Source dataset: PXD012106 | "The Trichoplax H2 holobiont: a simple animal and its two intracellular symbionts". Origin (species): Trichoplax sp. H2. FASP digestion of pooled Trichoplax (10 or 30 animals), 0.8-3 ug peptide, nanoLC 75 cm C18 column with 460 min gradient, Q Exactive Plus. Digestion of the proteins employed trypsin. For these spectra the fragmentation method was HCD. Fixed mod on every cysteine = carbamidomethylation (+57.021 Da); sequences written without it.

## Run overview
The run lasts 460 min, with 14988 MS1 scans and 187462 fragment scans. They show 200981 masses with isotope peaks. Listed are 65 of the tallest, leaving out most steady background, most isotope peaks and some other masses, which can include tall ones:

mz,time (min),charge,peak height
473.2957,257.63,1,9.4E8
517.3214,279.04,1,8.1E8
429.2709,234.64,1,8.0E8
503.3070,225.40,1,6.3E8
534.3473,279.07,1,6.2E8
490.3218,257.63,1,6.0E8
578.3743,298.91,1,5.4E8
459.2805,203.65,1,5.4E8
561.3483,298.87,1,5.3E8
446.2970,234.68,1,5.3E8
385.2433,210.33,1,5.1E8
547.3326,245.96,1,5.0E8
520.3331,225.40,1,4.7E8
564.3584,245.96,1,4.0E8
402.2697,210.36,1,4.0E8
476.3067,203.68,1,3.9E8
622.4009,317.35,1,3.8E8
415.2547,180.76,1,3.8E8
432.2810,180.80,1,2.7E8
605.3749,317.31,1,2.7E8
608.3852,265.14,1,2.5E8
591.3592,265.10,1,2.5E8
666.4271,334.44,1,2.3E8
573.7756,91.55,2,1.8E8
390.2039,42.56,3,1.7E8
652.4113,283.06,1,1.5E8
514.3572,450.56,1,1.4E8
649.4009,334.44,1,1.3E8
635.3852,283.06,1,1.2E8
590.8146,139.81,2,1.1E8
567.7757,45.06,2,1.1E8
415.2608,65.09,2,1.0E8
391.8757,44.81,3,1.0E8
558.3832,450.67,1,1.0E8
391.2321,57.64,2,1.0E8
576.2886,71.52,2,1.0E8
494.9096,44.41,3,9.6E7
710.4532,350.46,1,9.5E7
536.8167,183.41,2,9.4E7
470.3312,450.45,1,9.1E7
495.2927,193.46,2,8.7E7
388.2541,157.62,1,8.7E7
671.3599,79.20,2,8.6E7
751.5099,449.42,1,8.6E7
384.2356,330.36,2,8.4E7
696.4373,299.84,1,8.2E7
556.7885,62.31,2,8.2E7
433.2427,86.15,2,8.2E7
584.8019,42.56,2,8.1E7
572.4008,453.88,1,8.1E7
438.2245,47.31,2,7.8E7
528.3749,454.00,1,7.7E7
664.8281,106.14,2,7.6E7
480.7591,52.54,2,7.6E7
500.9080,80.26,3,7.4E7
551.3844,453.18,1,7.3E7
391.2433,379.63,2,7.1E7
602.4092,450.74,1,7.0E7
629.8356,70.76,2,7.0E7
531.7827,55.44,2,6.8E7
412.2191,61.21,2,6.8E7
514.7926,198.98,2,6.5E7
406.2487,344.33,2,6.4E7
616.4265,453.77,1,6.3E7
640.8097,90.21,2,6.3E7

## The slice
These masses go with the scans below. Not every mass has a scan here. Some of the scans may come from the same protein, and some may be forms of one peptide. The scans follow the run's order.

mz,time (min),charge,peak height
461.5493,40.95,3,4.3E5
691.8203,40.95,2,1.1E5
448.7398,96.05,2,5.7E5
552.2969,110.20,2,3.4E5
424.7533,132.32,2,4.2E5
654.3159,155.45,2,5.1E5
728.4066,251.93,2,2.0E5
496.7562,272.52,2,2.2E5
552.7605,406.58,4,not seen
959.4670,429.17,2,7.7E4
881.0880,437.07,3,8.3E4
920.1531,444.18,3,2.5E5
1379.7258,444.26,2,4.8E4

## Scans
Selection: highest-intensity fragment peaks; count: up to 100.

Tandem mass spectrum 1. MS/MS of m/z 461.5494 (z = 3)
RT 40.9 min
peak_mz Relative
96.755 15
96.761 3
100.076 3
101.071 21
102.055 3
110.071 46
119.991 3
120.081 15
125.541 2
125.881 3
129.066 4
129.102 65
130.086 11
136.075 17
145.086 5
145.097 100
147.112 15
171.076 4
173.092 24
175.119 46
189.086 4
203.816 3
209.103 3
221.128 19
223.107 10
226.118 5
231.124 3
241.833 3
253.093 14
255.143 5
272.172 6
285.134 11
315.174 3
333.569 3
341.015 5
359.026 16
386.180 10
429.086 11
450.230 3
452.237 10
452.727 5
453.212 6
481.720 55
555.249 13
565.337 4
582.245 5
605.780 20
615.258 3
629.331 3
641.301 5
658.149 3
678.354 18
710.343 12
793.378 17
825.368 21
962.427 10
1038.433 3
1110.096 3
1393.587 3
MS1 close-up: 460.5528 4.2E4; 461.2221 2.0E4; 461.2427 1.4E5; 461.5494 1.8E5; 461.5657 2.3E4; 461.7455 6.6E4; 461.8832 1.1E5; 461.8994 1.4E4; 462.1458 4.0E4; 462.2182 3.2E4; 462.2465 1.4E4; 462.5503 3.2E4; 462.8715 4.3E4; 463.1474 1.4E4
Peptide matches:
#1 TATFHDKEYDR (99%)
From: AAA+ ATPase domain-containing protein (TRIADDRAFT_56504, B3RYB9, Trichoplax adhaerens)
Marked peaks: 102.055 = imm E; 110.071 = imm H; 120.081 = imm F; 136.075 = imm Y; 145.097 = a2; 173.092 = b2; 175.119 = y1; 253.093 = internal HD; 285.134 = internal FH; 386.180 = internal TFH; 453.212 = y3; 481.720 = y7^2+; 555.249 = y8^2+; 582.245 = y4; 605.780 = y9^2+; 641.301 = y10^2+; 710.343 = y5; 825.368 = y6; 962.427 = y7

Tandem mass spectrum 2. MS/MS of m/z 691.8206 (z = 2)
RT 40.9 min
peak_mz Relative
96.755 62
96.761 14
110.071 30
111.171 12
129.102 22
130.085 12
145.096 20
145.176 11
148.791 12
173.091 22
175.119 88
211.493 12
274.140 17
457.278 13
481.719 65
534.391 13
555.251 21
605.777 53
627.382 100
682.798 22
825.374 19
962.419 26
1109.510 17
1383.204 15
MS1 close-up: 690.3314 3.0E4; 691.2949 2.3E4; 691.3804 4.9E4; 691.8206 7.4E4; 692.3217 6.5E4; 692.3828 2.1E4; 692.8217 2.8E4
Same neutral mass as scan 1, at another charge and at about the same time. The peaks in common include that scan's b2, y1, y6, y7^2+, y8^2+ and y9^2+.
Peptide matches:
#1 TATFHDKEYDR (99%)
From: AAA+ ATPase domain-containing protein (TRIADDRAFT_56504, B3RYB9, Trichoplax adhaerens)
Marked peaks: 110.071 = imm H; 145.096 = a2; 173.091 = b2; 175.119 = y1; 274.140 = b3; 481.719 = y7^2+; 555.251 = y8^2+; 605.777 = y9^2+; 825.374 = y6; 1109.510 = y8

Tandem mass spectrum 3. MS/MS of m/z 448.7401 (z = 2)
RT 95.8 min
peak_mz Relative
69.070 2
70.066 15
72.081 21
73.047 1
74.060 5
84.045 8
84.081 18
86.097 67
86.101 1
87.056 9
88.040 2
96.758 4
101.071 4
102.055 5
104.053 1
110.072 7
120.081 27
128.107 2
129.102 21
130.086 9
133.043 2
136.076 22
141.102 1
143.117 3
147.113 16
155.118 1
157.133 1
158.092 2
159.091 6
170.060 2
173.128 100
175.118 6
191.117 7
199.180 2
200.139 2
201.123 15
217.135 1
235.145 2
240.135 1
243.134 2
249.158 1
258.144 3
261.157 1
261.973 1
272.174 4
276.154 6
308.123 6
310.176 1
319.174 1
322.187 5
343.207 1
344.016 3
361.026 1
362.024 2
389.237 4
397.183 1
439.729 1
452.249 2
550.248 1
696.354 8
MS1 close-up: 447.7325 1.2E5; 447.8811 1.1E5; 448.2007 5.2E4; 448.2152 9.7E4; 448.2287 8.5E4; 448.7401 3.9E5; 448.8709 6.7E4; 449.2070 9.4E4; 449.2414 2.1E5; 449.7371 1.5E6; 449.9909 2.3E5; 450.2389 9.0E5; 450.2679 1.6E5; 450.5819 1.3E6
Peptide matches:
#1 SLSGYLEK (90%)
From: AAA+ ATPase domain-containing protein (TRIADDRAFT_56504, B3RYB9, Trichoplax adhaerens)
Marked peaks: 84.045 = imm E-H2O; 84.081 = imm K-NH3; 86.097 = imm L/I; 102.055 = imm E; 129.102 = y1-H2O; 130.086 = y1-NH3; 136.076 = imm Y; 147.113 = y1; 173.128 = a2; 201.123 = b2; 243.134 = internal LE; 258.144 = y2-H2O; 276.154 = y2; 308.123 = internal SGY; 389.237 = y3; 439.729 = precursor-H2O^2+; 696.354 = y6

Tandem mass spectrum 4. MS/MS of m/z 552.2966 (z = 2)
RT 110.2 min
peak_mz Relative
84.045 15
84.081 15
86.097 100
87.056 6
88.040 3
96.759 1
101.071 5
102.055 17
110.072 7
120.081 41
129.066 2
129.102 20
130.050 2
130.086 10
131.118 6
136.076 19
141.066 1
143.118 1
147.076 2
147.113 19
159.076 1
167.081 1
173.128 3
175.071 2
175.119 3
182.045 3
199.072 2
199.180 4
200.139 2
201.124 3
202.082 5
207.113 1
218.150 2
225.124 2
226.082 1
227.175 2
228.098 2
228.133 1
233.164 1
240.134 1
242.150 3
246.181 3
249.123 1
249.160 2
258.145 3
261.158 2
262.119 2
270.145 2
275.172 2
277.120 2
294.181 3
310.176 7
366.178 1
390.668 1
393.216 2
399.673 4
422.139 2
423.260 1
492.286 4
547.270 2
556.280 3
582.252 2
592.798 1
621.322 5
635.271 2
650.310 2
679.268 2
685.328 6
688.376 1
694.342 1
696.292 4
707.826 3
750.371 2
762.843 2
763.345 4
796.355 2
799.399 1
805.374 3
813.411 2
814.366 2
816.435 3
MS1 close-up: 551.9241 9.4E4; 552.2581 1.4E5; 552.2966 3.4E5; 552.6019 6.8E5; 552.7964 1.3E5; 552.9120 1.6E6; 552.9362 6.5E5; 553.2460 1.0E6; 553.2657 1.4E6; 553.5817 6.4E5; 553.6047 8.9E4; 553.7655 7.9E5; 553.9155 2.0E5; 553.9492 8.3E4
Peptide matches:
#1 SSIQQWVQK (65%)
#2 something unlisted (35%)
From: AAA+ ATPase domain-containing protein (TRIADDRAFT_56504, B3RYB9, Trichoplax adhaerens), if the peptide is right
Marked peaks: 84.045 = imm Q-NH3; 84.081 = imm K-NH3; 86.097 = imm L/I; 101.071 = imm Q; 129.102 = y1-H2O; 130.086 = y1-NH3; 147.076 = a2; 147.113 = y1; 175.071 = b2; 258.145 = y2-NH3; 270.145 = b3-H2O; 275.172 = y2; 688.376 = y5; 816.435 = y6

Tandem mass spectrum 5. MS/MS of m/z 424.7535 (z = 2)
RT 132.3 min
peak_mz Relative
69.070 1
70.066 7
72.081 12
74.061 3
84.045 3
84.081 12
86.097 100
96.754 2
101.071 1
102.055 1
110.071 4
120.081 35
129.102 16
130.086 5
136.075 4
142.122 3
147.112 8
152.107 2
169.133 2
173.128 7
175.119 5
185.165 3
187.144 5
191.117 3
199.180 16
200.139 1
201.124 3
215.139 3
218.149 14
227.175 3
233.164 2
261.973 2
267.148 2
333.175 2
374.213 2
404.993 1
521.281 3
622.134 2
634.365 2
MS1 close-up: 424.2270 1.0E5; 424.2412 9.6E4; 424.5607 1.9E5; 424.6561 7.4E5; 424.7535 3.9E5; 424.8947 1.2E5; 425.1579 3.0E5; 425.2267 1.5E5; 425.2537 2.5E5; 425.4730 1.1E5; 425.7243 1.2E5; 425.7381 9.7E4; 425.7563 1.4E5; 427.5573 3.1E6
Peptide matches:
#1 LTIFQAR (40%)
#2 something unlisted (60%)
From: AAA+ ATPase domain-containing protein (TRIADDRAFT_56504, B3RYB9, Trichoplax adhaerens), if the peptide is right
Marked peaks: 74.061 = imm T; 84.045 = imm Q-NH3; 86.097 = imm L/I; 101.071 = imm Q; 120.081 = imm F; 175.119 = y1; 187.144 = a2; 215.139 = b2; 374.213 = y3; 521.281 = y4; 634.365 = y5

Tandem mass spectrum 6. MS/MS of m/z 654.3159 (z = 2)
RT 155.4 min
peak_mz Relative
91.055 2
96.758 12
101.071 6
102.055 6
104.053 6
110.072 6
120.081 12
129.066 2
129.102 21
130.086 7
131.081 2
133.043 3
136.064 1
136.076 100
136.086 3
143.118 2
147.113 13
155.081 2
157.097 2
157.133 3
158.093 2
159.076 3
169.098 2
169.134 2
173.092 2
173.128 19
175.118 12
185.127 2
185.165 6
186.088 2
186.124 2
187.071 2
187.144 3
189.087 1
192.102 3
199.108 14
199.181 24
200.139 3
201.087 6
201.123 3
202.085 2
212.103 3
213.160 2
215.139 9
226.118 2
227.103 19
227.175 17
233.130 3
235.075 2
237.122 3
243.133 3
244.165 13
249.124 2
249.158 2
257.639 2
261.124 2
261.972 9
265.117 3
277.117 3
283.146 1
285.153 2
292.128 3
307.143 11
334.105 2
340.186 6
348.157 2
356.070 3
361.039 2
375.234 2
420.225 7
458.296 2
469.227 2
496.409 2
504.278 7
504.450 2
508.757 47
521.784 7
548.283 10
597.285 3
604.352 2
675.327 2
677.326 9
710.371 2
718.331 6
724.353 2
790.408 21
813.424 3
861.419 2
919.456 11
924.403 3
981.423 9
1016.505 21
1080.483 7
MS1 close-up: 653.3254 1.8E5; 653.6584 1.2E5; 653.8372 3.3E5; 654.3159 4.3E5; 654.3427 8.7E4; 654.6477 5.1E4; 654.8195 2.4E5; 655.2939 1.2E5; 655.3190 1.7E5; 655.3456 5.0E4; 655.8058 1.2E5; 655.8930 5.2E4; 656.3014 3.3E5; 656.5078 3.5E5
Peptide matches:
#1 AGYPELEGAICK (99%)
From: AAA+ ATPase domain-containing protein (TRIADDRAFT_56504, B3RYB9, Trichoplax adhaerens)
Marked peaks: 101.071 = a2; 102.055 = imm E; 129.066 = b2; 129.102 = y1-H2O; 130.086 = y1-NH3; 133.043 = imm C(cam); 136.076 = imm Y; 147.113 = y1; 157.133 = internal AI-CO; 159.076 = internal EG-CO; 185.127 = internal AI; 187.071 = internal EG; 199.108 = internal PE-CO; 215.139 = internal EL-CO; 227.103 = internal PE; 233.130 = internal YP-CO; 243.133 = internal EL; 261.124 = internal YP; 292.128 = b3; 307.143 = y2; 340.186 = internal PEL; 420.225 = y3; 469.227 = internal PELE; 508.757 = y9^2+; 548.283 = y5; 597.285 = internal PELEGA; 677.326 = y6; 790.408 = y7; 919.456 = y8; 1016.505 = y9

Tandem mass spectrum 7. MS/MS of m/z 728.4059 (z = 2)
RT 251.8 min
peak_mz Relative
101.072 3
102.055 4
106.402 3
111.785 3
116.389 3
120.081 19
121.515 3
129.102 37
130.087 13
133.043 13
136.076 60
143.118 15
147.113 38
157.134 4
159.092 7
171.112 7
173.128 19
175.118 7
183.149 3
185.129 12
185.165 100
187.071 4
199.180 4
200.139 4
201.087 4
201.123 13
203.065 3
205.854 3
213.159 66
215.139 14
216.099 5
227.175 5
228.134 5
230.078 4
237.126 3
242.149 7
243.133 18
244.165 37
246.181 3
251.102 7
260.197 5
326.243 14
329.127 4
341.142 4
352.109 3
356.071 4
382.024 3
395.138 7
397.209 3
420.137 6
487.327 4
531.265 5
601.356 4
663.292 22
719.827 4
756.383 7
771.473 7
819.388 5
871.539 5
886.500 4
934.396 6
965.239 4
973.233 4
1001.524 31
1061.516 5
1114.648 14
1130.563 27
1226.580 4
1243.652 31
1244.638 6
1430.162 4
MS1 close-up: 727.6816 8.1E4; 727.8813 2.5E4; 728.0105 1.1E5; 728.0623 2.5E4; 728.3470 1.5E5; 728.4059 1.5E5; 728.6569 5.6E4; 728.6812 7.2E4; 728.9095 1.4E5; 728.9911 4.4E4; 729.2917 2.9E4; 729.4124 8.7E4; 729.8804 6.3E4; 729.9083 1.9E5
Peptide matches:
#1 VILEDDGLNNLIK (99%)
From: AAA+ ATPase domain-containing protein (TRIADDRAFT_56504, B3RYB9, Trichoplax adhaerens)
Marked peaks: 102.055 = imm E; 129.102 = y1-H2O; 130.087 = y1-NH3; 143.118 = internal GL-CO; 147.113 = y1; 171.112 = internal GL; 185.165 = a2; 199.180 = internal IL-CO; 200.139 = internal LN-CO; 213.159 = b2; 215.139 = internal LE-CO; 227.175 = internal IL; 228.134 = internal LN; 243.133 = internal LE; 260.197 = y2; 326.243 = b3; 487.327 = y4; 771.473 = y7; 886.500 = y8; 1001.524 = y9; 1130.563 = y10; 1243.652 = y11

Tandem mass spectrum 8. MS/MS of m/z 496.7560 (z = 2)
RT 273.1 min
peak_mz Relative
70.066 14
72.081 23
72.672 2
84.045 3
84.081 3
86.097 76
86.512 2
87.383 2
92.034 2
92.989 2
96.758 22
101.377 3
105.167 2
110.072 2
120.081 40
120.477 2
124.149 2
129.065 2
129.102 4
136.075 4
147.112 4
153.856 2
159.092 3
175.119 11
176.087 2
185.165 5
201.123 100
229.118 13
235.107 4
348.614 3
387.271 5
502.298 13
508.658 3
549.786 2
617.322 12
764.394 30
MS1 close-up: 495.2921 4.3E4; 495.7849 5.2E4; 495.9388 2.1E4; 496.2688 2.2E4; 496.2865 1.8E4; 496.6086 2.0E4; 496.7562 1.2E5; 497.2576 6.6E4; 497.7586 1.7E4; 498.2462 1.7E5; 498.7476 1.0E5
Peptide matches:
#1 DIFDDLVR (99%)
From: AAA+ ATPase domain-containing protein (TRIADDRAFT_56504, B3RYB9, Trichoplax adhaerens)
Marked peaks: 72.081 = imm V; 86.097 = imm L/I; 120.081 = imm F; 175.119 = y1; 201.123 = a2; 229.118 = b2; 387.271 = y3; 502.298 = y4; 617.322 = y5; 764.394 = y6

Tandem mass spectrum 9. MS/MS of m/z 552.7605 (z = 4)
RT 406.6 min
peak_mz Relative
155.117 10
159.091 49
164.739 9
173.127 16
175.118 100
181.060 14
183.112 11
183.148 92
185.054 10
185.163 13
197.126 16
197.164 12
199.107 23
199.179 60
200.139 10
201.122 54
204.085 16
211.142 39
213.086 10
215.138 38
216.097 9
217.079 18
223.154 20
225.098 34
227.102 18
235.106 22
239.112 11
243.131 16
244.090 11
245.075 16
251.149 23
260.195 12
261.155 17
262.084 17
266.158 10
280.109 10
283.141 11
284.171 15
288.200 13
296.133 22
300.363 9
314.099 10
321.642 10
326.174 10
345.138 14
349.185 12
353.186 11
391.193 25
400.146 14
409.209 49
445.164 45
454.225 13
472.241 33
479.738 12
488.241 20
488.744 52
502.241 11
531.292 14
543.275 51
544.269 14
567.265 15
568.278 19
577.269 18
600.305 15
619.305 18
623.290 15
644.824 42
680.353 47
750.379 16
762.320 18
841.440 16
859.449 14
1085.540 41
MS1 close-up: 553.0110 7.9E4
Peptide matches:
#1 KIDDFNETCPLLEMMSHK (90%)
From: AAA+ ATPase domain-containing protein (TRIADDRAFT_56504, B3RYB9, Trichoplax adhaerens)
Marked peaks: 266.158 = y2-H2O; 284.171 = y2; 454.225 = b4-H2O; 472.241 = b4; 502.241 = y4; 543.275 = y9^2+; 619.305 = b5; 623.290 = y10^2+; 762.320 = y6; 1085.540 = y9

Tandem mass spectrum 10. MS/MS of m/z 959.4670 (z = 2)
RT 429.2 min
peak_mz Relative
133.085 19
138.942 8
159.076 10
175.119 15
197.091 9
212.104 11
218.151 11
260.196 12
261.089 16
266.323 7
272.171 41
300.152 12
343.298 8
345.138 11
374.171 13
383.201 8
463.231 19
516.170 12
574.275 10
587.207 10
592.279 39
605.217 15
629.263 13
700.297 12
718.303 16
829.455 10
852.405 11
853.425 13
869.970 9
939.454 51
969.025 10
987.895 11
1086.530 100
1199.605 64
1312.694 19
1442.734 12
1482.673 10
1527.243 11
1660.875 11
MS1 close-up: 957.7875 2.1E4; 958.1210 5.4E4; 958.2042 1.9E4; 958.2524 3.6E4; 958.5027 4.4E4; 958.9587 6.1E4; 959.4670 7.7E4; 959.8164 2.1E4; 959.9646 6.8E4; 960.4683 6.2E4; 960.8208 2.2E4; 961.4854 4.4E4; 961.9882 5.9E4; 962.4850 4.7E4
Peptide matches:
#1 ASADMELIFSFIENMAK picked at isotope +1 (90%)
From: AAA+ ATPase domain-containing protein (TRIADDRAFT_56504, B3RYB9, Trichoplax adhaerens)
Marked peaks: 159.076 = b2; 212.104 = b3-H2O; 218.151 = y2; 261.089 = internal ME; 345.138 = b4; 374.171 = internal MEL; 463.231 = y4; 587.207 = b6-H2O; 592.279 = y5; 605.217 = b6; 700.297 = b7-H2O; 718.303 = b7; 939.454 = y8; 1086.530 = y9; 1199.605 = y10; 1312.694 = y11

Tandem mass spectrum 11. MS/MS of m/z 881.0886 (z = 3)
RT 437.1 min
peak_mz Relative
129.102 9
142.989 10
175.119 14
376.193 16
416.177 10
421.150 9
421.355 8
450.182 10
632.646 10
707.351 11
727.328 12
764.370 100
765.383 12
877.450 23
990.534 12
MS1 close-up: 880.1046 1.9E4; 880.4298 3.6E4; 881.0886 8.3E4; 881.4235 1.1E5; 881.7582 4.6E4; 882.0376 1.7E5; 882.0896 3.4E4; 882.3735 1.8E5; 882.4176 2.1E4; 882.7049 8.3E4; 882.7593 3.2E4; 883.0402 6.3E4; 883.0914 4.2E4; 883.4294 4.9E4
Peptide matches:
#1 GADTAETVSLMEDSLMILGSLMSNR (90%)
From: AAA+ ATPase domain-containing protein (TRIADDRAFT_56504, B3RYB9, Trichoplax adhaerens)
Marked peaks: 175.119 = y1; 376.193 = y3; 416.177 = b5; 707.351 = y6; 727.328 = b8-H2O; 764.370 = y7; 877.450 = y8; 990.534 = y9

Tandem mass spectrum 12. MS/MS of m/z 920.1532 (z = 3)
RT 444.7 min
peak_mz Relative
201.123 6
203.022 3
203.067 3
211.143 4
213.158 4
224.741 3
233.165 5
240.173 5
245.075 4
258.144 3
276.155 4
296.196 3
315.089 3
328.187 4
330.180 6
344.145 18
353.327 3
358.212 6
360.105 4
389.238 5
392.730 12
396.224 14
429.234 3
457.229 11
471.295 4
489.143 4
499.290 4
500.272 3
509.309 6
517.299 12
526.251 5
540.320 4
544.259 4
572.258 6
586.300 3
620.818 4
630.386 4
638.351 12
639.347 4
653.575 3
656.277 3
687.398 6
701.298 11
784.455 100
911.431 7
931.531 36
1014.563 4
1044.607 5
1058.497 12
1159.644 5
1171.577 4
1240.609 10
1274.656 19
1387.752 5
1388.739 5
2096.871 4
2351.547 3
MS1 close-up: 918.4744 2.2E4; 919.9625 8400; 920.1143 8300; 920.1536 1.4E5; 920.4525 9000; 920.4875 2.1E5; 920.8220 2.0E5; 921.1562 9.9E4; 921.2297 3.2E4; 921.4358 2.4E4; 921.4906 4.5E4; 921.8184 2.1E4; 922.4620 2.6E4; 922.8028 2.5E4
Peptide matches:
#1 LVDEDEPLFLSLIDDLFPGIQLEK (99%)
From: AAA+ ATPase domain-containing protein (TRIADDRAFT_56504, B3RYB9, Trichoplax adhaerens)
Marked peaks: 201.123 = internal LS; 211.143 = internal PL; 213.158 = b2; 245.075 = internal DE; 258.144 = y2-H2O; 276.155 = y2; 328.187 = b3; 344.145 = internal VDE; 358.212 = internal PLF; 360.105 = internal DED; 389.238 = y3; 392.730 = y7^2+; 396.224 = internal PGIQ; 429.234 = a4; 457.229 = b4; 471.295 = internal PLFL; 489.143 = internal DEDE; 499.290 = y4-H2O; 500.272 = y4-NH3; 509.309 = internal PGIQL; 517.299 = y4; 544.259 = a5; 572.258 = b5; 630.386 = y5; 638.351 = internal PGIQLE; 687.398 = y6; 701.298 = b6; 784.455 = y7; 911.431 = b8; 931.531 = y8; 1044.607 = y9; 1058.497 = b9; 1159.644 = y10; 1171.577 = b10; 1240.609 = b11-H2O; 1274.656 = y11; 1387.752 = y12

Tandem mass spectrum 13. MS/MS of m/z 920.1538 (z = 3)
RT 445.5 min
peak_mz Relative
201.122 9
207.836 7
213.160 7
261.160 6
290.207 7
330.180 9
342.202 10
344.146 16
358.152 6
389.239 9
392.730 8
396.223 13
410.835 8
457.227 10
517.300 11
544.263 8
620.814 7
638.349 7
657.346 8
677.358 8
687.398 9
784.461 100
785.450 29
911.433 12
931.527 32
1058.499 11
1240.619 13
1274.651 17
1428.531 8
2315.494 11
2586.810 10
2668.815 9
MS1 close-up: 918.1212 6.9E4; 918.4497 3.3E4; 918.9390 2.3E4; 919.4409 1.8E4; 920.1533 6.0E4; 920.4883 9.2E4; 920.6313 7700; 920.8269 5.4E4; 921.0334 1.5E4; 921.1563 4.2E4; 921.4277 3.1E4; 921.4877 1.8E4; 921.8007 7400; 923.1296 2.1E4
The same precursor as scan 12. Recurring here: that scan's b9, y3, y4, y6, y7, y7^2+, y8 and y11.
Peptide matches:
#1 LVDEDEPLFLSLIDDLFPGIQLEK (90%)
From: AAA+ ATPase domain-containing protein (TRIADDRAFT_56504, B3RYB9, Trichoplax adhaerens)
Marked peaks: 201.122 = internal LS; 213.160 = b2; 261.160 = internal LF; 342.202 = internal LID; 344.146 = internal VDE; 389.239 = y3; 392.730 = y7^2+; 396.223 = internal PGIQ; 457.227 = b4; 517.300 = y4; 638.349 = internal PGIQLE; 687.398 = y6; 784.461 = y7; 911.433 = b8; 931.527 = y8; 1058.499 = b9; 1240.619 = b11-H2O; 1274.651 = y11

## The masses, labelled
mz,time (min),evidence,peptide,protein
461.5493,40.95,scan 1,TATFHDKEYDR,AAA+ ATPase domain-containing protein (B3RYB9)
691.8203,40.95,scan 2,TATFHDKEYDR,AAA+ ATPase domain-containing protein (B3RYB9)
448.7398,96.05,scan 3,SLSGYLEK,AAA+ ATPase domain-containing protein (B3RYB9)
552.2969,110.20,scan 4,SSIQQWVQK (uncertain),"AAA+ ATPase domain-containing protein (B3RYB9), if the peptide is right"
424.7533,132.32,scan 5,LTIFQAR (only a guess),"AAA+ ATPase domain-containing protein (B3RYB9), if the peptide is right"
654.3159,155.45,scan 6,AGYPELEGAICK,AAA+ ATPase domain-containing protein (B3RYB9)
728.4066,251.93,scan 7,VILEDDGLNNLIK,AAA+ ATPase domain-containing protein (B3RYB9)
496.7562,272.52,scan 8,DIFDDLVR,AAA+ ATPase domain-containing protein (B3RYB9)
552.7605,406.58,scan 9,KIDDFNETCPLLEMMSHK,AAA+ ATPase domain-containing protein (B3RYB9)
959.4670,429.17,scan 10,ASADMELIFSFIENMAK picked at isotope +1,AAA+ ATPase domain-containing protein (B3RYB9)
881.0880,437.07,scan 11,GADTAETVSLMEDSLMILGSLMSNR,AAA+ ATPase domain-containing protein (B3RYB9)
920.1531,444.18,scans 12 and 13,LVDEDEPLFLSLIDDLFPGIQLEK,AAA+ ATPase domain-containing protein (B3RYB9)
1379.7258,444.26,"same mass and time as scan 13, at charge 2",LVDEDEPLFLSLIDDLFPGIQLEK,AAA+ ATPase domain-containing protein (B3RYB9)

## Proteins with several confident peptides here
- Scans 1, 2, 3, 6, 7, 8, 9, 10, 11, 12 and 13: 9 peptides of AAA+ ATPase domain-containing protein (TRIADDRAFT_56504, B3RYB9, Trichoplax adhaerens). These scans cover residues 244-256, 1160-1176, 1407-1424, 1510-1534, 1637-1644, 1686-1696, 1833-1840 and 2128-2163 of its 4533 residues. Scans 4 and 5 may belong here too.